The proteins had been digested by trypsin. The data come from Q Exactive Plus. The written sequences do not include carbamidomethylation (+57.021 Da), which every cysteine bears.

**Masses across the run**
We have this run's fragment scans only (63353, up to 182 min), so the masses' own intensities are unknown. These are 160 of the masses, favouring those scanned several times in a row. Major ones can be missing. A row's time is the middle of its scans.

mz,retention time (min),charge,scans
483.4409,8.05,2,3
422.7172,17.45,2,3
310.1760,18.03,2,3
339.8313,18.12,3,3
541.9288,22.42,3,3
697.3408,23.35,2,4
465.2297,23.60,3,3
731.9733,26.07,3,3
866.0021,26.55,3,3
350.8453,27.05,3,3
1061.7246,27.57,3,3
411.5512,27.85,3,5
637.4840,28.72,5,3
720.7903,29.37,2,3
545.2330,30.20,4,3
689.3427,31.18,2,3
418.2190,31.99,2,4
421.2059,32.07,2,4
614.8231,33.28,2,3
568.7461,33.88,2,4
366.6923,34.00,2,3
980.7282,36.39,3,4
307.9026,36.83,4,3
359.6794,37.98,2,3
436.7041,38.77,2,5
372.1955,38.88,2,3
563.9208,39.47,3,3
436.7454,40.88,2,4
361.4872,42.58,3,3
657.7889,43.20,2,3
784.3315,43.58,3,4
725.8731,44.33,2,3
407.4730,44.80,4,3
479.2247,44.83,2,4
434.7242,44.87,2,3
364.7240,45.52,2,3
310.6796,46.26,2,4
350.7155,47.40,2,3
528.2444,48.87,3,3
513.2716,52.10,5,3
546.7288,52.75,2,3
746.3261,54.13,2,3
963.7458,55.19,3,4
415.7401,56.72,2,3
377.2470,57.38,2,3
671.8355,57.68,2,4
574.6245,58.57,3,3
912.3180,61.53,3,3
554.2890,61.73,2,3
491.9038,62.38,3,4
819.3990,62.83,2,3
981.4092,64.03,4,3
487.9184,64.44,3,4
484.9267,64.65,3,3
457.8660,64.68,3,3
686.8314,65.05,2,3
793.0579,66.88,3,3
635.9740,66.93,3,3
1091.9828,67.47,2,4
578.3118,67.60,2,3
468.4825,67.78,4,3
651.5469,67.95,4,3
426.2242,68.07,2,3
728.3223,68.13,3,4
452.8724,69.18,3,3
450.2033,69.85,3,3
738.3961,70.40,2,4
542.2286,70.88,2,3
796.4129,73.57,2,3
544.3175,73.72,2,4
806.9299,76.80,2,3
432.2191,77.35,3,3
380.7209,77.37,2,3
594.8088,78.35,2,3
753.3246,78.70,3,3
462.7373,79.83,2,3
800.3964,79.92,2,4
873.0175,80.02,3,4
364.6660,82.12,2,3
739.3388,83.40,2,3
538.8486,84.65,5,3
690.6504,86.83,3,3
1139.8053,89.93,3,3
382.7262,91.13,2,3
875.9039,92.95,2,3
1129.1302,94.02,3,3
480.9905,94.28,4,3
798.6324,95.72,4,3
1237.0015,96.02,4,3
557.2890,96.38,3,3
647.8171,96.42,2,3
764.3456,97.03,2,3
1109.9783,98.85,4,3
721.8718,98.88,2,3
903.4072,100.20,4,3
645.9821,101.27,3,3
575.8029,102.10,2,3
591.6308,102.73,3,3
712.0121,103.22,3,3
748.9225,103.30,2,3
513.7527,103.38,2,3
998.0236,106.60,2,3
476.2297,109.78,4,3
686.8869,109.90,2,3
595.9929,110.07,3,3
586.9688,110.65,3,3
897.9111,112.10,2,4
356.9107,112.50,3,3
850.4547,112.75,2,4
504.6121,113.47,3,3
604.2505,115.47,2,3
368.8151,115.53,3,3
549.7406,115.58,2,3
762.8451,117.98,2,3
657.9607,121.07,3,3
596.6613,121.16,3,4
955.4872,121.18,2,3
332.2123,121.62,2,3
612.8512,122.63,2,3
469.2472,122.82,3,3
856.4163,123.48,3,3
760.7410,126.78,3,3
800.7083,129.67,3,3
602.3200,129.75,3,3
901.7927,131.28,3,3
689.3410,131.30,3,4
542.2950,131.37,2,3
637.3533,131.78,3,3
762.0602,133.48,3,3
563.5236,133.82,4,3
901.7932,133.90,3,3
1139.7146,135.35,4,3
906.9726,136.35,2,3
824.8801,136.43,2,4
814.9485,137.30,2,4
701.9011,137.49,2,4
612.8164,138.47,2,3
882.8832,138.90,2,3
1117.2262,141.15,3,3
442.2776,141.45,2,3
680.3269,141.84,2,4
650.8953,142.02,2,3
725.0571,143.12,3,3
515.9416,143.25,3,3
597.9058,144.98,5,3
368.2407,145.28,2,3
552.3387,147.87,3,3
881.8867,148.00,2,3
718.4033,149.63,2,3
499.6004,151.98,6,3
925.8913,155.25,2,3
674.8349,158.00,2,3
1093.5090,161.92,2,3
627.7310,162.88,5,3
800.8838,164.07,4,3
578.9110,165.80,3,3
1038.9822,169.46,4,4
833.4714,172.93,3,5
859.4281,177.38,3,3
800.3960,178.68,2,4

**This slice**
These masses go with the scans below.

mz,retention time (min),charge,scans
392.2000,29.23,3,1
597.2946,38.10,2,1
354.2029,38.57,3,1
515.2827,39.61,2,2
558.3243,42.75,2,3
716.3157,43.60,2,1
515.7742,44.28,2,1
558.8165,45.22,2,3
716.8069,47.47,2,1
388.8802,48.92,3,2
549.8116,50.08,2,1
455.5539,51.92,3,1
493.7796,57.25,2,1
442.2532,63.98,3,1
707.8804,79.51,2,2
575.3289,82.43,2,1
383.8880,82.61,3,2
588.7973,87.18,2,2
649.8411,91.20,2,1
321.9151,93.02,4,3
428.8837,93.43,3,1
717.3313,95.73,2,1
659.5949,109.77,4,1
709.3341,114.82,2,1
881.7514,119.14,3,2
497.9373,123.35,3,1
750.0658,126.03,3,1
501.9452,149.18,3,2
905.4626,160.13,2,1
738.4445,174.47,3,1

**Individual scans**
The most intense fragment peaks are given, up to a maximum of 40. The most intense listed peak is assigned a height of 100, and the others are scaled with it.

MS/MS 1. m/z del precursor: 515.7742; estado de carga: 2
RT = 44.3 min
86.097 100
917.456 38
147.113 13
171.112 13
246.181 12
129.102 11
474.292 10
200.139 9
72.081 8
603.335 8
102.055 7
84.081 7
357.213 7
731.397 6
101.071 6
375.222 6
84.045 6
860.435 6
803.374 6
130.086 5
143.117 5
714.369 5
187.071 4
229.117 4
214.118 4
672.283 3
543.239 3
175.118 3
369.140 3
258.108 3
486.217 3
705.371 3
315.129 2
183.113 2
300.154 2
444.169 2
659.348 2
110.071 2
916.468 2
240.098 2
Assigned peaks: 72.081 [immonium V]; 84.045 [immonium E-H2O]; 84.081 [immonium K-NH3]; 86.097 [immonium L/I]; 101.071 [immonium Q]; 102.055 [immonium E]; 129.102 [y1-H2O]; 130.086 [y1-NH3]; 143.117 [a2]; 147.113 [y1]; 171.112 [b2]; 187.071 [int. GQ[+0.9840]]; 229.117 [int. EV]; 246.181 [y2]; 258.108 [int. Q[+0.9840]Q]; 300.154 [b3]; 315.129 [int. GQ[+0.9840]Q]; 357.213 [y3-H2O]; 375.222 [y3]; 444.169 [int. GQ[+0.9840]QE]; 474.292 [y4]; 486.217 [int. Q[+0.9840]QEV]; 603.335 [y5]; 714.369 [y6-NH3]; 731.397 [y6]; 860.435 [y7]; 917.456 [y8]
Ranked matches:
1) IGQ[+0.9840]QEVEVK (secure)

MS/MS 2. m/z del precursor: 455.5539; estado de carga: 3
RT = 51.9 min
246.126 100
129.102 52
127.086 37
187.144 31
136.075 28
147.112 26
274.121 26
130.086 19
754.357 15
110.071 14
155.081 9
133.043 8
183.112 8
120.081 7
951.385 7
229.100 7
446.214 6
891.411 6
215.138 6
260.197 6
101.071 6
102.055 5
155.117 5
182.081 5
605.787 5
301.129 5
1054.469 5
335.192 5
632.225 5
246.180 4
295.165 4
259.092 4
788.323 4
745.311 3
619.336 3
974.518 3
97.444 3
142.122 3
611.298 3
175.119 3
Assigned peaks: 102.055 [immonium E]; 110.071 [immonium H]; 127.086 [a2]; 129.102 [y1-H2O]; 130.086 [y1-NH3]; 136.075 [immonium Y]; 147.112 [y1]; 155.081 [b2]; 260.197 [y2]; 446.214 [y7²⁺]; 605.787 [y10²⁺]; 611.298 [b6]; 754.357 [y6]; 891.411 [y7]; 1054.469 [y8]
Ranked matches:
1) GPGVYHSDEYIK (secure)

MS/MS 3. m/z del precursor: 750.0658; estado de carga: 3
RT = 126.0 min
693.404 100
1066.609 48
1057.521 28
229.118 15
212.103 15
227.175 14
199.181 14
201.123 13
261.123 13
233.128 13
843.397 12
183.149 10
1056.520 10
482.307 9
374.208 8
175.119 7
Assigned peaks: 175.119 [y1]; 199.181 [a2]; 212.103 [int. PN]; 227.175 [b2]; 233.128 [int. PY-CO]; 261.123 [int. PY]; 374.208 [int. PYL]; 482.307 [y4]; 693.404 [y6]; 1066.609 [y9]
Ranked matches:
1) LINDPNLNEGTPYLPNPIPR at M+1 (probable)

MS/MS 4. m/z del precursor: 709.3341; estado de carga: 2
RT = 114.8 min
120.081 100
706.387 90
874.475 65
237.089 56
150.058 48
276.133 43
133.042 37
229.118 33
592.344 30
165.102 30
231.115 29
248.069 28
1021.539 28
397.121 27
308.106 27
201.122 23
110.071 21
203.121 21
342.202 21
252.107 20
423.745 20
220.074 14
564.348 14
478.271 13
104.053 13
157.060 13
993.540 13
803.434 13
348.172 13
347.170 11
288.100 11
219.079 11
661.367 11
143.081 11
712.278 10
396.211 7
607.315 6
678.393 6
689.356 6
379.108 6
Assigned peaks: 104.053 [immonium M]; 110.071 [immonium H]; 120.081 [immonium F]; 133.042 [immonium C(cam)]; 150.058 [y1]; 201.122 [a2]; 219.079 [y2-H2O]; 220.074 [int. CS-CO]; 229.118 [b2]; 237.089 [y2]; 248.069 [int. CS]; 252.107 [int. HN]; 308.106 [int. FC]; 342.202 [b3]; 379.108 [y3-H2O]; 397.121 [y3]; 564.348 [a5]; 592.344 [b5]; 678.393 [a6]; 689.356 [b6-NH3]; 706.387 [b6]; 712.278 [y6]; 803.434 [b7]; 874.475 [b8]; 1021.539 [b9]
Ranked matches:
1) VELLHNPAFCSM (secure)

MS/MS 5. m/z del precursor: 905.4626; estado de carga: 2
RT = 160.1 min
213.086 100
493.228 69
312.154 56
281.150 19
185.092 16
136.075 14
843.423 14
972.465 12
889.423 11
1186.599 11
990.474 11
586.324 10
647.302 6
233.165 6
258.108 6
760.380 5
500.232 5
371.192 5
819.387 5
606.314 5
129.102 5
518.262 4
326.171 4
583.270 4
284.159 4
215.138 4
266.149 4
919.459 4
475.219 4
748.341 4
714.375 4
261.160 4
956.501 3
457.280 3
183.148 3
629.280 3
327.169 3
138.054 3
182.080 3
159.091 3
Assigned peaks: 136.075 [immonium Y]; 182.080 [y1]; 185.092 [int. PD-CO]; 213.086 [int. PD]; 215.138 [int. TI]; 233.165 [a2]; 258.108 [int. EQ]; 261.160 [b2]; 281.150 [y2]; 312.154 [int. PDV]; 326.171 [int. IPD]; 371.192 [int. LEQ]; 475.219 [y4-H2O]; 493.228 [y4]; 500.232 [int. LEQE]; 518.262 [b4]; 606.314 [y5]; 647.302 [b5]; 760.380 [b6]; 889.423 [b7]; 972.465 [b8-H2O]; 990.474 [b8]; 1186.599 [b10-H2O]
Ranked matches:
1) FLEQELETITIPDVY (secure)

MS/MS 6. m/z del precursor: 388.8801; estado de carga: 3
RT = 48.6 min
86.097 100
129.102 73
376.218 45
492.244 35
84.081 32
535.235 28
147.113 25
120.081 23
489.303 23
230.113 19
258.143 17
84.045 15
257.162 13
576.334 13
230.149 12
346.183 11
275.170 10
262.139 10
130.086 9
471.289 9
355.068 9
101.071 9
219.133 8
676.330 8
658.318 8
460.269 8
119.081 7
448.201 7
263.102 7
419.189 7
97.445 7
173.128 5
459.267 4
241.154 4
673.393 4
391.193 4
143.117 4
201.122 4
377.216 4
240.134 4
Assigned peaks: 84.045 [immonium Q-NH3]; 84.081 [immonium K-NH3]; 86.097 [immonium L/I]; 101.071 [immonium Q]; 120.081 [immonium F]; 129.102 [y1-H2O]; 130.086 [y1-NH3]; 147.113 [y1]; 173.128 [int. SL-CO]; 201.122 [int. SL]; 230.113 [int. TQ]; 230.149 [b2]; 257.162 [y2-H2O]; 258.143 [y2-NH3]; 263.102 [int. FD]; 275.170 [y2]; 376.218 [y3]; 377.216 [b3]; 391.193 [int. KFD]; 471.289 [y4-H2O]; 489.303 [y4]; 492.244 [b4]; 576.334 [y5]; 658.318 [b6-H2O]; 673.393 [y6]; 676.330 [b6]
Ranked matches:
1) TKFDPSLTQK (secure)

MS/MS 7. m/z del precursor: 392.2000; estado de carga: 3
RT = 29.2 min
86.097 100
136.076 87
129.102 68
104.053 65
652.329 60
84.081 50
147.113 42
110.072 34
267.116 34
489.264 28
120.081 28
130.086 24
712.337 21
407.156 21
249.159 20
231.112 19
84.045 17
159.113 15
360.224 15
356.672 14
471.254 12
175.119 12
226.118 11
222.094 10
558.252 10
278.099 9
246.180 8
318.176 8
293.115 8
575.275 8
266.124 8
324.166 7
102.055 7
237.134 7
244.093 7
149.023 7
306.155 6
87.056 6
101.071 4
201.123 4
Assigned peaks: 84.045 [immonium E-H2O]; 84.081 [immonium K-NH3]; 86.097 [immonium L/I]; 87.056 [immonium N]; 101.071 [immonium Q]; 102.055 [immonium E]; 110.072 [immonium H]; 129.102 [y1-H2O]; 130.086 [y1-NH3]; 136.076 [immonium Y]; 147.113 [y1]; 249.159 [a2]; 306.155 [int. SVH-H2O]; 318.176 [y3]; 324.166 [int. SVH]; 356.672 [y6²⁺]; 558.252 [y5-NH3]; 575.275 [y5]; 712.337 [y6]
Ranked matches:
1) LYSVHQEGNK (probable)

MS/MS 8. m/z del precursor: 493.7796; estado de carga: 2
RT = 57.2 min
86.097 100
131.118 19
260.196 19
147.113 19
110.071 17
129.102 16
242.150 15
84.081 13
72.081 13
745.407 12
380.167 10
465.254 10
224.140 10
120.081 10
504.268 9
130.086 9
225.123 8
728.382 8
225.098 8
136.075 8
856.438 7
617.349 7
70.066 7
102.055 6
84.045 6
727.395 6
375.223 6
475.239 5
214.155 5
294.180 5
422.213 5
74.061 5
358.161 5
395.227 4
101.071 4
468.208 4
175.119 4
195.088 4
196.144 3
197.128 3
Assigned peaks: 84.045 [immonium E-H2O]; 84.081 [immonium K-NH3]; 86.097 [immonium L/I]; 101.071 [immonium Q]; 102.055 [immonium E]; 129.102 [y1-H2O]; 130.086 [y1-NH3]; 147.113 [y1]; 214.155 [a2]; 224.140 [b2-H2O]; 225.123 [b2-NH3]; 242.150 [b2]; 260.196 [y2]; 358.161 [int. IED]; 375.223 [y3]; 504.268 [y4]; 617.349 [y5]; 727.395 [y6-H2O]; 728.382 [y6-NH3]; 745.407 [y6]; 856.438 [y7-NH3]
Ranked matches:
1) LQQIEDIK (secure)

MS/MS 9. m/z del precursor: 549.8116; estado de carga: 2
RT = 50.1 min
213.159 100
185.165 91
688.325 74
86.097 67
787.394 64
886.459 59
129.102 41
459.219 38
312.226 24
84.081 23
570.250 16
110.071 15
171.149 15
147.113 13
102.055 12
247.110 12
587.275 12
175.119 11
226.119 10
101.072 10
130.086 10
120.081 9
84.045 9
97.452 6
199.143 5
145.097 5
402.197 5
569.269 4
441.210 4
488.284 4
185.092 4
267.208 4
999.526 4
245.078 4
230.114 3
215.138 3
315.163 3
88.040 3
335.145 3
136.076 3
Assigned peaks: 84.045 [immonium Q-NH3]; 84.081 [immonium K-NH3]; 86.097 [immonium L/I]; 101.072 [immonium Q]; 129.102 [y1-H2O]; 130.086 [y1-NH3]; 147.113 [y1]; 171.149 [int. VV-CO]; 185.165 [a2]; 199.143 [int. VV]; 213.159 [b2]; 230.114 [y5²⁺]; 312.226 [b3]; 315.163 [y3]; 402.197 [y4]; 441.210 [y5-H2O]; 459.219 [y5]; 569.269 [y6-H2O]; 570.250 [y6-NH3]; 587.275 [y6]; 688.325 [y7]; 787.394 [y8]; 886.459 [y9]
Ranked matches:
1) VLVVTQGSN[-17.0265]AK (favoured)

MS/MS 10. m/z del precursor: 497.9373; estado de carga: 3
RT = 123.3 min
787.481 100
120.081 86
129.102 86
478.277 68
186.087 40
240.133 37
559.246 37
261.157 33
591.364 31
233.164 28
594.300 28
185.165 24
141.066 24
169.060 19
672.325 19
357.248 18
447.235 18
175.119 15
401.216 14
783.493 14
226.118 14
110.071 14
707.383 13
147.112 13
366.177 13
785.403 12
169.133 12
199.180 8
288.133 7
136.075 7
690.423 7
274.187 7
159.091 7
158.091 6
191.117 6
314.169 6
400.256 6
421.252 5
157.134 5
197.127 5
Assigned peaks: 120.081 [immonium F]; 129.102 [y1-H2O]; 147.112 [y1]; 159.091 [immonium W]; 226.118 [b2-NH3]; 261.157 [y2]; 447.235 [y3]; 559.246 [b5]; 594.300 [y4]; 672.325 [b6]; 707.383 [y5]; 785.403 [b7]
Ranked matches:
1) KNSNDILIFWNK (secure)
Looks chimeric with: ANFLEKPVLGFVR (3+), giving 175.119 [y1]; 186.087 [b2]; 274.187 [y2]; 421.252 [y3]; 478.277 [y4]; 690.423 [y6]; 787.481 [y7]

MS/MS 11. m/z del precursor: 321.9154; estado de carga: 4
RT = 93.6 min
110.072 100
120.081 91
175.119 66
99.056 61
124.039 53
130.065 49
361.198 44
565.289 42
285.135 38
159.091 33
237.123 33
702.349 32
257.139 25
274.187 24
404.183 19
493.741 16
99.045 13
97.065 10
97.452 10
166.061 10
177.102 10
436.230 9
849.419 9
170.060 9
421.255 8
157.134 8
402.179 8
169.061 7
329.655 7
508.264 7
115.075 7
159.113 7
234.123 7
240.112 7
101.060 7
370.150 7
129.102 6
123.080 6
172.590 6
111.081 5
Assigned peaks: 110.072 [immonium H]; 120.081 [immonium F]; 159.091 [immonium W]; 169.061 [b2-NH3]; 172.590 [y2-NH3²⁺]; 175.119 [y1]; 257.139 [int. HF-CO]; 285.135 [int. HF]; 361.198 [y2]; 436.230 [b4]; 493.741 [y7²⁺]; 508.264 [y3]; 565.289 [y4]; 702.349 [y5]; 849.419 [y6]
Ranked matches:
1) NAIHFHGFWR (secure)

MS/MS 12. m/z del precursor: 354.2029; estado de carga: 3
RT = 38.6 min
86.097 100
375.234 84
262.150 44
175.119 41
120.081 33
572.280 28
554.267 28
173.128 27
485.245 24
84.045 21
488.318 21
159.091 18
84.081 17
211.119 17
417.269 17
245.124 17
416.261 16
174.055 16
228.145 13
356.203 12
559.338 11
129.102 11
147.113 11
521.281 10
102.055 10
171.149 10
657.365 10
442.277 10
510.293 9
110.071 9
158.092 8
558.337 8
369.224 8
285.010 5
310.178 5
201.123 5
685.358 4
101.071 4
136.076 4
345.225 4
Assigned peaks: 84.045 [immonium E-H2O]; 86.097 [immonium L/I]; 101.071 [immonium Q]; 102.055 [immonium E]; 158.092 [y1-NH3]; 173.128 [int. SL-CO]; 175.119 [y1]; 201.123 [int. SL]; 211.119 [b2-NH3]; 228.145 [b2]; 245.124 [y2-NH3]; 262.150 [y2]; 356.203 [b3]; 375.234 [y3]; 485.245 [b4]; 488.318 [y4]; 554.267 [b5-H2O]; 572.280 [b5]; 657.365 [a6]; 685.358 [b6]
Ranked matches:
1) ARQESLLSR at M+1 (secure)

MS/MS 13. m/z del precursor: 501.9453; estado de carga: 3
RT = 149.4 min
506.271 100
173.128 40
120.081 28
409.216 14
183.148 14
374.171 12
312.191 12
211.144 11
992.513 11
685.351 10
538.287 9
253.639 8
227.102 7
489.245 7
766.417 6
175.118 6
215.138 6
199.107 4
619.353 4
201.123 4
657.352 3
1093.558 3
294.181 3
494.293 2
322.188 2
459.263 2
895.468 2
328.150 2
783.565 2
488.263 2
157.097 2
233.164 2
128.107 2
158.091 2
Assigned peaks: 120.081 [immonium F]; 158.091 [y1-NH3]; 173.128 [a2]; 175.118 [y1]; 183.148 [int. LP-CO]; 199.107 [int. TP]; 201.123 [b2]; 211.144 [int. LP]; 215.138 [int. IT]; 227.102 [int. PE]; 253.639 [y4²⁺]; 294.181 [int. PIT-H2O]; 312.191 [int. PIT]; 322.188 [y2]; 328.150 [int. TPE]; 374.171 [int. PEF]; 409.216 [y3]; 488.263 [y4-H2O]; 489.245 [y4-NH3]; 494.293 [b5-H2O]; 506.271 [y4]; 538.287 [y9-H2O²⁺]; 619.353 [y5]; 685.351 [int. PITPEF]; 766.417 [y6]; 895.468 [y7]; 992.513 [y8]; 1093.558 [y9]
Ranked matches:
1) SLPITPEFIPSFR (secure)

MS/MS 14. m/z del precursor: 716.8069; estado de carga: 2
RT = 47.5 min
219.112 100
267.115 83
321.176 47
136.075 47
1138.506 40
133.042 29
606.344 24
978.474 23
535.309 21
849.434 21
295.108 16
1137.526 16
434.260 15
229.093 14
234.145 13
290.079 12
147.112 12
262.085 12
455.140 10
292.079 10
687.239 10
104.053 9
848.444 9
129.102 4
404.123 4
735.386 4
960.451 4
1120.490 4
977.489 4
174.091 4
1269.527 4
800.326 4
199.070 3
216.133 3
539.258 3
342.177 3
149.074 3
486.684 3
Assigned peaks: 104.053 [immonium M]; 129.102 [y1-H2O]; 133.042 [immonium C(cam)]; 136.075 [immonium Y]; 147.112 [y1]; 216.133 [y2-H2O]; 234.145 [y2]; 262.085 [int. CE-CO]; 267.115 [a2]; 290.079 [int. CE]; 292.079 [int. MC]; 295.108 [b2]; 321.176 [y3]; 404.123 [int. CEN]; 434.260 [y4]; 455.140 [b3]; 535.309 [y5]; 606.344 [y6]; 735.386 [y7]; 849.434 [y8]; 960.451 [y9-H2O]; 978.474 [y9]; 1120.490 [y10-H2O]; 1138.506 [y10]; 1269.527 [y11]
Ranked matches:
1) YMCENQ[+0.9840]ATISSK (probable)

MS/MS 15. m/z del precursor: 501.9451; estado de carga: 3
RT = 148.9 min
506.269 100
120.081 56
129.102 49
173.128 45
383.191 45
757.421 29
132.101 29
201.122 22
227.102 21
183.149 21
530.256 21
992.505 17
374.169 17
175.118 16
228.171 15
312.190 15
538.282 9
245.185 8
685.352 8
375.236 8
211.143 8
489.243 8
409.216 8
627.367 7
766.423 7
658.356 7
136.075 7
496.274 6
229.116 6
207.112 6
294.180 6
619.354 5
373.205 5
The same precursor as scan 13. The peaks in common include scan 13's b2, y1, y3, y4, y5, y6 and y8.
Assigned peaks: 120.081 [immonium F]; 173.128 [a2]; 175.118 [y1]; 183.149 [int. LP-CO]; 201.122 [b2]; 211.143 [int. LP]; 227.102 [int. PE]; 294.180 [int. PIT-H2O]; 312.190 [int. PIT]; 374.169 [int. PEF]; 409.216 [y3]; 489.243 [y4-NH3]; 496.274 [precursor-NH3³⁺]; 506.269 [y4]; 538.282 [y9-H2O²⁺]; 619.354 [y5]; 685.352 [int. PITPEF]; 766.423 [y6]; 992.505 [y8]
Ranked matches:
1) SLPITPEFIPSFR (secure)

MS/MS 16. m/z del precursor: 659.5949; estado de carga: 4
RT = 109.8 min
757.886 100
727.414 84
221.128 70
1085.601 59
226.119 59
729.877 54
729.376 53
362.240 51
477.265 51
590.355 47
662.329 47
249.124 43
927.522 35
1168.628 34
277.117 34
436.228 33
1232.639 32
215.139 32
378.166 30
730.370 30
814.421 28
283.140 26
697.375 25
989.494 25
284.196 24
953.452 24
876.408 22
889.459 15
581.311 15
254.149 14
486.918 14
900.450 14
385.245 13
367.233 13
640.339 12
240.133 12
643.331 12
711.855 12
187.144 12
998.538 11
Assigned peaks: 187.144 [int. LT-CO]; 215.139 [int. LT]; 221.128 [int. TF-CO]; 226.119 [int. PQ]; 249.124 [int. TF]; 277.117 [int. FE]; 283.140 [int. GPQ]; 284.196 [b3]; 362.240 [y3]; 367.233 [b4-H2O]; 378.166 [int. TFE]; 385.245 [b4]; 477.265 [y4]; 590.355 [y5]; 697.375 [y13-CH4SO²⁺]; 727.414 [y6]; 729.376 [y13²⁺]; 729.877 [y13²⁺ isotope]; 757.886 [y14²⁺]; 814.421 [y15²⁺]; 927.522 [y8]; 989.494 [b10-H2O]; 1085.601 [y10]; 1168.628 [y11-CH4SO]; 1232.639 [y11]
Ranked matches:
1) GLLTFETSSALGPQM[+15.9949]SATVHLDSKK at M+1 (secure)

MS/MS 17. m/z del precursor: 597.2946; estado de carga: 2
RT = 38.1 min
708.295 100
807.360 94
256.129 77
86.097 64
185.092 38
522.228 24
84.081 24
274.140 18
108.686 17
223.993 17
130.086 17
Assigned peaks: 84.081 [immonium K-NH3]; 86.097 [immonium L/I]; 130.086 [y1-NH3]; 185.092 [b2-H2O]; 256.129 [b3-H2O]; 274.140 [b3]; 522.228 [y5]; 708.295 [y7]; 807.360 [y8]
Ranked matches:
1) TTAIVGETGCGK (probable)

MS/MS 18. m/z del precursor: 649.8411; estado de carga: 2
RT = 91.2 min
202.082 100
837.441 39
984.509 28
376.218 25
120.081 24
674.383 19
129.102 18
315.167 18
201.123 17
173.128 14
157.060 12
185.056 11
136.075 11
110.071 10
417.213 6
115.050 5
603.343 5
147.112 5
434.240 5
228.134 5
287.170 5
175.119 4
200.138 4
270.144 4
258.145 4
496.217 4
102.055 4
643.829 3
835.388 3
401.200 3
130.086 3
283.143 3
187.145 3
Assigned peaks: 120.081 [immonium F]; 129.102 [y1-H2O]; 130.086 [y1-NH3]; 136.075 [immonium Y]; 147.112 [y1]; 185.056 [b2-NH3]; 200.138 [int. NI-CO]; 202.082 [b2]; 228.134 [int. NI]; 258.145 [y2-NH3]; 287.170 [a3]; 315.167 [b3]; 376.218 [y3]; 496.217 [int. FYAN]; 603.343 [y5]; 674.383 [y6]; 837.441 [y7]; 984.509 [y8]
Ranked matches:
1) SNIFYANITQK (secure)

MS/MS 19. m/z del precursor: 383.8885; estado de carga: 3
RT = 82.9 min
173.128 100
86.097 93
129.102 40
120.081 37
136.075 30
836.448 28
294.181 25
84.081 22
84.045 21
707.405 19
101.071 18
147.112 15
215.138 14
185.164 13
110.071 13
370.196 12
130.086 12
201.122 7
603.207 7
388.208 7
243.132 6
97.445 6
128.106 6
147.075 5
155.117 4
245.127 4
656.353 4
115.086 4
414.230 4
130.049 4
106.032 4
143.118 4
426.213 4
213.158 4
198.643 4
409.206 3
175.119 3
Assigned peaks: 84.045 [immonium E-H2O]; 84.081 [immonium K-NH3]; 86.097 [immonium L/I]; 120.081 [immonium F]; 129.102 [y1-H2O]; 130.086 [y1-NH3]; 147.112 [y1]; 173.128 [a2]; 185.164 [int. VI-CO]; 201.122 [b2]; 213.158 [int. VI]; 215.138 [int. IE-CO]; 243.132 [int. IE]; 294.181 [y2]; 409.206 [y3]; 414.230 [int. GLKD]; 707.405 [y6]; 836.448 [y7]
Ranked matches:
1) TVIEGLKDFK (secure)

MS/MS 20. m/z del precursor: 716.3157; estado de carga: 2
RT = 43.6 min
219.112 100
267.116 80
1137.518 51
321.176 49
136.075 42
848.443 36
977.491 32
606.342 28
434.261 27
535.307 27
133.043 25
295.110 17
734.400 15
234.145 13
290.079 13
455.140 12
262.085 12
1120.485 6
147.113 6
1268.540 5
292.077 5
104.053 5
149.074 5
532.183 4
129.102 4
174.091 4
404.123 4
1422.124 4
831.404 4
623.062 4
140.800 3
Against scan 14, this peptide measures about 0.98 Da lighter. Recurring here: scan 14's b2, b3, y1, y2, y3, y4, y5 and y6. Moved by the same mass: that scan's y7 to 734.400, y8 to 848.443, y9 to 977.491, y10 to 1137.518, y11 to 1268.540.
Assigned peaks: 104.053 [immonium M]; 129.102 [y1-H2O]; 133.043 [immonium C(cam)]; 136.075 [immonium Y]; 147.113 [y1]; 234.145 [y2]; 262.085 [int. CE-CO]; 267.116 [a2]; 290.079 [int. CE]; 292.077 [int. MC]; 295.110 [b2]; 321.176 [y3]; 404.123 [int. CEN]; 434.261 [y4]; 455.140 [b3]; 532.183 [int. CENQ]; 535.307 [y5]; 606.342 [y6]; 734.400 [y7]; 848.443 [y8]; 977.491 [y9]; 1120.485 [y10-NH3]; 1137.518 [y10]; 1268.540 [y11]
Ranked matches:
1) YMCENQATISSK (secure)

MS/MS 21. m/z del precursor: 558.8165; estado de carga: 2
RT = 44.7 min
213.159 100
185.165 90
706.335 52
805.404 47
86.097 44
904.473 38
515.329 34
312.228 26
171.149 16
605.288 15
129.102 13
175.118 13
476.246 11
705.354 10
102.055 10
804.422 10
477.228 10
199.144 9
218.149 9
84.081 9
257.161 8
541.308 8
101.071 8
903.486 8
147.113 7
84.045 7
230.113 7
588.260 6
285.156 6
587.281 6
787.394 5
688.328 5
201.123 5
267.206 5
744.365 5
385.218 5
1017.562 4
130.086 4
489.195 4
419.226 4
Assigned peaks: 84.045 [immonium Q-NH3]; 84.081 [immonium K-NH3]; 86.097 [immonium L/I]; 101.071 [immonium Q]; 129.102 [y1-H2O]; 130.086 [y1-NH3]; 147.113 [y1]; 171.149 [int. VV-CO]; 185.165 [a2]; 199.144 [int. VV]; 201.123 [y2-NH3]; 213.159 [b2]; 218.149 [y2]; 230.113 [y5-H2O²⁺]; 312.228 [b3]; 477.228 [y5]; 587.281 [y6-H2O]; 588.260 [y6-NH3]; 605.288 [y6]; 688.328 [y7-H2O]; 706.335 [y7]; 787.394 [y8-H2O]; 805.404 [y8]; 904.473 [y9]; 1017.562 [y10]
Ranked matches:
1) VLVVTQGSN[+0.9840]AK (uncertain)
2) VLVVTQ[+0.9840]GSNAK (uncertain)

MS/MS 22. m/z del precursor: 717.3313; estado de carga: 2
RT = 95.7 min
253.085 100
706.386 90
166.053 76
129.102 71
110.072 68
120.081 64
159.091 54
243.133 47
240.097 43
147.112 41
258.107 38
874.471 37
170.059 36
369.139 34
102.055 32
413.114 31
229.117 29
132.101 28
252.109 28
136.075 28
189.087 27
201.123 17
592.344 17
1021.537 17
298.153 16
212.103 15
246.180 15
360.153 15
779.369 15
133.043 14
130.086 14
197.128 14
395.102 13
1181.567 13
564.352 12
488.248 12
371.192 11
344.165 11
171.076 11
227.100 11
Against scan 4, this peptide measures about 15.99 Da heavier. Recurring here: scan 4's b2, b5, b6, b8 and b9. Shifted by that mass: scan 4's y1 to 166.053, y2 to 253.085, y3 to 413.114.
Assigned peaks: 102.055 [immonium E]; 110.072 [immonium H]; 120.081 [immonium F]; 133.043 [immonium C(cam)]; 166.053 [y1]; 189.087 [y2-CH4SO]; 201.123 [a2]; 212.103 [int. NP]; 229.117 [b2]; 243.133 [int. EL]; 252.109 [int. HN]; 253.085 [y2]; 395.102 [y3-H2O]; 413.114 [y3]; 592.344 [b5]; 706.386 [b6]; 874.471 [b8]; 1021.537 [b9]; 1181.567 [b10]
Ranked matches:
1) VELLHNPAFCSM[+15.9949] (secure)

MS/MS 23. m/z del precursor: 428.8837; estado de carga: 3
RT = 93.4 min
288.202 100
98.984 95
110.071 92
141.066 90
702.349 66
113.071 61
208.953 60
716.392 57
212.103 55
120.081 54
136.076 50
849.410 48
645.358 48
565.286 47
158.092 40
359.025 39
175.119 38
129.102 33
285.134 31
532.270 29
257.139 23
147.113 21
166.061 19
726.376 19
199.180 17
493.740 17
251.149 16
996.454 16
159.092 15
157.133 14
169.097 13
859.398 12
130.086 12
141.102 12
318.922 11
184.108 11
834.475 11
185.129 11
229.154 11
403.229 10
Same neutral mass as scan 11, in a different charge state and at about the same time. Recurring here: that scan's y1, y4, y5, y6 and y7²⁺.
Assigned peaks: 110.071 [immonium H]; 120.081 [immonium F]; 158.092 [a2]; 159.092 [immonium W]; 175.119 [y1]; 493.740 [y7²⁺]; 565.286 [y4]; 702.349 [y5]; 849.410 [y6]
Ranked matches:
1) NAIHFHGFWR (secure)

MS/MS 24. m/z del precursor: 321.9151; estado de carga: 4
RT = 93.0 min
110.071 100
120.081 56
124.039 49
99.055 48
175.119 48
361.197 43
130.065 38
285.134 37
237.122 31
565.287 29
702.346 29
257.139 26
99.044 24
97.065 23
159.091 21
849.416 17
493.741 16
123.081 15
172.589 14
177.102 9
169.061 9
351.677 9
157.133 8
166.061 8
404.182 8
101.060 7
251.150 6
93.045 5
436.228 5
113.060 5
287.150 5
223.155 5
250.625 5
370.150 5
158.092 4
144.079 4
Same precursor as scan 11. Shared peaks include scan 11's b4, y1, y2, y4, y5, y6 and y7²⁺.
Assigned peaks: 110.071 [immonium H]; 120.081 [immonium F]; 158.092 [a2]; 159.091 [immonium W]; 169.061 [b2-NH3]; 172.589 [y2-NH3²⁺]; 175.119 [y1]; 223.155 [int. IH-CO]; 251.150 [int. IH]; 257.139 [int. HF-CO]; 285.134 [int. HF]; 351.677 [y5²⁺]; 361.197 [y2]; 436.228 [b4]; 493.741 [y7²⁺]; 565.287 [y4]; 702.346 [y5]; 849.416 [y6]
Ranked matches:
1) NAIHFHGFWR (secure)

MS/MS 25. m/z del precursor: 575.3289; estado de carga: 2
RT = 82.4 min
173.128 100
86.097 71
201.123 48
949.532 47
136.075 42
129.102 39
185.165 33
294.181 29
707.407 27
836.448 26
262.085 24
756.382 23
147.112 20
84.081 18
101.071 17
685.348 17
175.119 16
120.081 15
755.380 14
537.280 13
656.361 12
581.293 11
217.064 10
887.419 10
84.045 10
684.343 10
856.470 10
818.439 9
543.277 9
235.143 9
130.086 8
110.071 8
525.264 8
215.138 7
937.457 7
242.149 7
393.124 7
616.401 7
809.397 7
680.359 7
The same neutral mass as scan 19, at another charge and at about the same time. Recurring here: scan 19's b2, y1, y2, y6 and y7.
Assigned peaks: 84.045 [immonium E-H2O]; 84.081 [immonium K-NH3]; 86.097 [immonium L/I]; 120.081 [immonium F]; 129.102 [y1-H2O]; 130.086 [y1-NH3]; 147.112 [y1]; 173.128 [a2]; 201.123 [b2]; 294.181 [y2]; 707.407 [y6]; 818.439 [y7-H2O]; 836.448 [y7]; 856.470 [b8]; 949.532 [y8]
Ranked matches:
1) TVIEGLKDFK (secure)
Looks chimeric with: M[+15.9949]NMAFGGTFR (2+), giving 175.119 [y1]; 262.085 [b2]; 393.124 [b3]; 537.280 [y5]; 684.343 [y6]; 755.380 [y7]

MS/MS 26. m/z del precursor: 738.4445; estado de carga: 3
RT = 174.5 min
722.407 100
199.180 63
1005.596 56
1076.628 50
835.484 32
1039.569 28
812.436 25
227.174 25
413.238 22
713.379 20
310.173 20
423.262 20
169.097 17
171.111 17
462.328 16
Assigned peaks: 169.097 [int. PA]; 171.111 [int. AV]; 199.180 [a2]; 227.174 [b2]; 310.173 [y2]; 413.238 [int. LGLE]; 423.262 [y3]; 722.407 [y6]; 835.484 [y7]; 1005.596 [y9]; 1076.628 [y10]
Ranked matches:
1) IIPAIATSTAVVAGLLGLELYK (probable)

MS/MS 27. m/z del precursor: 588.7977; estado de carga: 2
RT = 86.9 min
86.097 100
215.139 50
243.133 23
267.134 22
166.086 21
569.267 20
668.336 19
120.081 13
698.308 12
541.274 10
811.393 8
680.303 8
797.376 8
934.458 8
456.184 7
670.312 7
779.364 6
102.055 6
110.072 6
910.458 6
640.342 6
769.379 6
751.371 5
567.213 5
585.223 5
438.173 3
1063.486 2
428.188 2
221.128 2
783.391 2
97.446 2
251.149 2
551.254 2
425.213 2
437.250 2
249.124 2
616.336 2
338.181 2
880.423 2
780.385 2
Assigned peaks: 86.097 [immonium L/I]; 102.055 [immonium E]; 110.072 [immonium H]; 120.081 [immonium F]; 166.086 [y1]; 215.139 [a2]; 243.133 [b2]; 249.124 [y2-H2O]; 251.149 [int. HL]; 267.134 [y2]; 338.181 [int. SHL]; 425.213 [int. SSHL]; 437.250 [int. SHLV]; 616.336 [y5]; 670.312 [a7]; 680.303 [b7-H2O]; 698.308 [b7]; 783.391 [a8]; 811.393 [b8]; 910.458 [b9]; 934.458 [y9]
Ranked matches:
1) IEGSSSHLVTF (secure)

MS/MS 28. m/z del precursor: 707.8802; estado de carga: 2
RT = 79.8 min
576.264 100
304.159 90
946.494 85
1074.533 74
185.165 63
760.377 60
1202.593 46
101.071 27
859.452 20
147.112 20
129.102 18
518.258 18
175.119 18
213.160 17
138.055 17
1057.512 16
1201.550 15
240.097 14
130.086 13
Assigned peaks: 101.071 [immonium Q]; 175.119 [y1]; 185.165 [a2]; 213.160 [b2]; 304.159 [y2]; 518.258 [y4]; 760.377 [y6]; 859.452 [y7]; 946.494 [y8]; 1057.512 [y9-NH3]; 1074.533 [y9]; 1202.593 [y10]
Ranked matches:
1) VLQQSVLEVDER (secure)

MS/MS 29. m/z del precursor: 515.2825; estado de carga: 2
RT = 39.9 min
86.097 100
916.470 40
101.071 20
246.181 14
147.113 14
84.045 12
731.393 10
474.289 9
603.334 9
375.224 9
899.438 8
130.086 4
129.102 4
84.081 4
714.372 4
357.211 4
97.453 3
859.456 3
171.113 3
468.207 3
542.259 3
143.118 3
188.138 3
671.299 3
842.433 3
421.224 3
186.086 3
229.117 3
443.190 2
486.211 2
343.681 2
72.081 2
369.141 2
Relative to scan 1, this peptide measures about 0.98 Da lighter. Recurring here: that scan's b2, y1, y2, y3, y4, y5 and y6. Shifted by that mass: that scan's y7 to 859.456, y8 to 916.470.
Assigned peaks: 72.081 [immonium V]; 84.045 [immonium E-H2O]; 84.081 [immonium K-NH3]; 86.097 [immonium L/I]; 101.071 [immonium Q]; 129.102 [y1-H2O]; 130.086 [y1-NH3]; 143.118 [a2]; 147.113 [y1]; 171.113 [b2]; 186.086 [int. GQ]; 229.117 [int. EV]; 246.181 [y2]; 357.211 [y3-H2O]; 375.224 [y3]; 421.224 [y7-H2O²⁺]; 443.190 [int. GQQE]; 474.289 [y4]; 603.334 [y5]; 714.372 [y6-NH3]; 731.393 [y6]; 842.433 [y7-NH3]; 859.456 [y7]; 899.438 [y8-NH3]; 916.470 [y8]
Ranked matches:
1) IGQQEVEVK (secure)

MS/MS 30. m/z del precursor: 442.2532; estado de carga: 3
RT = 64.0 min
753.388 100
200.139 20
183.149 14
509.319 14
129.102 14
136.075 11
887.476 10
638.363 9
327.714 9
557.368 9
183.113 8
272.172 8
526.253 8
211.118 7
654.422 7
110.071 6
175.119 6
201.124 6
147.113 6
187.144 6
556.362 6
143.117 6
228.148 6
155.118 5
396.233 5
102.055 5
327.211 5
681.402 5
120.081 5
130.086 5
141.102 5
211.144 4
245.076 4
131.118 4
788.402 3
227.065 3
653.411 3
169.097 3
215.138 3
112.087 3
Assigned peaks: none made
Ranked matches: no confident match

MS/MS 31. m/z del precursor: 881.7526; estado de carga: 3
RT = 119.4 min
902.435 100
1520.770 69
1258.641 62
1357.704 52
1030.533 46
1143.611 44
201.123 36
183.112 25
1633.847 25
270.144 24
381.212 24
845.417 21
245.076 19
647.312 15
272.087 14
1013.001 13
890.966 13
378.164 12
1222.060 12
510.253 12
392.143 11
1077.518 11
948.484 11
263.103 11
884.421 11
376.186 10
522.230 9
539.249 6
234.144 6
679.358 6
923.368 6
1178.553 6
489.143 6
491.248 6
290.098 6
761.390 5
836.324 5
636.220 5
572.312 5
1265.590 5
Assigned peaks: 183.112 [b2-H2O]; 201.123 [b2]; 234.144 [y2]; 245.076 [int. DE]; 263.103 [int. DF]; 270.144 [b3-H2O]; 272.087 [int. SSD-H2O]; 290.098 [int. SSD]; 376.186 [int. DFL]; 378.164 [int. YVD]; 381.212 [y3]; 392.143 [int. EDF]; 489.143 [int. DEED]; 491.248 [int. LYVD]; 510.253 [y4]; 539.249 [int. DFLY]; 572.312 [y10²⁺]; 647.312 [y5]; 679.358 [y12²⁺]; 845.417 [y7]; 884.421 [y8-H2O]; 890.966 [y15²⁺]; 902.435 [y8]; 948.484 [y16²⁺]; 1013.001 [y17²⁺]; 1030.533 [y9]; 1077.518 [y18²⁺]; 1143.611 [y10]; 1178.553 [y20²⁺]; 1222.060 [y21²⁺]; 1258.641 [y11]; 1265.590 [y22²⁺]; 1357.704 [y12]; 1520.770 [y13]; 1633.847 [y14]
Ranked matches:
1) LSSSDEEDFLYVDIKGPTHEFSK (secure)

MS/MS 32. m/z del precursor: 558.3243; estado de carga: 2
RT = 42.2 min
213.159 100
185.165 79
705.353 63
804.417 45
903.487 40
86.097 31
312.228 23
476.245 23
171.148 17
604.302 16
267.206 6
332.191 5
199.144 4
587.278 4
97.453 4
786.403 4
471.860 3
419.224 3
Assigned peaks: 86.097 [immonium L/I]; 171.148 [int. VV-CO]; 185.165 [a2]; 199.144 [int. VV]; 213.159 [b2]; 312.228 [b3]; 332.191 [y3]; 419.224 [y4]; 476.245 [y5]; 587.278 [y6-NH3]; 604.302 [y6]; 705.353 [y7]; 786.403 [y8-H2O]; 804.417 [y8]; 903.487 [y9]
Ranked matches:
1) VLVVTQGSNAK (secure)

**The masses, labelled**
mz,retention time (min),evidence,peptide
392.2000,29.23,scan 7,LYSVHQEGNK
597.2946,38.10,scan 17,TTAIVGETGCGK
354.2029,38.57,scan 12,ARQESLLSR at M+1
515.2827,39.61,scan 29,IGQQEVEVK
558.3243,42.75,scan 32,VLVVTQGSNAK
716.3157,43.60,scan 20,YMCENQATISSK
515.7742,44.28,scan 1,IGQ[+0.9840]QEVEVK
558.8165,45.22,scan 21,VLVVTQGSN[+0.9840]AK (site uncertain)
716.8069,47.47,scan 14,YMCENQ[+0.9840]ATISSK
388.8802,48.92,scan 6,TKFDPSLTQK
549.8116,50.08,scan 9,VLVVTQGSN[-17.0265]AK (uncertain)
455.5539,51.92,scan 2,GPGVYHSDEYIK
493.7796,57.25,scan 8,LQQIEDIK
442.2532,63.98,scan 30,unassigned
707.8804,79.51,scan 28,VLQQSVLEVDER
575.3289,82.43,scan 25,TVIEGLKDFK
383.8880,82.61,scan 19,TVIEGLKDFK
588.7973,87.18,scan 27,IEGSSSHLVTF
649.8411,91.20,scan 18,SNIFYANITQK
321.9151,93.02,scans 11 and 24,NAIHFHGFWR
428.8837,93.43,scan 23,NAIHFHGFWR
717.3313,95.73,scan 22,VELLHNPAFCSM[+15.9949]
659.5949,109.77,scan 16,GLLTFETSSALGPQM[+15.9949]SATVHLDSKK at M+1
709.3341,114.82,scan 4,VELLHNPAFCSM
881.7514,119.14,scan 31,LSSSDEEDFLYVDIKGPTHEFSK
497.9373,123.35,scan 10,KNSNDILIFWNK
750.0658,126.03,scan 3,LINDPNLNEGTPYLPNPIPR at M+1
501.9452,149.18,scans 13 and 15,SLPITPEFIPSFR
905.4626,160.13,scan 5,FLEQELETITIPDVY
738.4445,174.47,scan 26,IIPAIATSTAVVAGLLGLELYK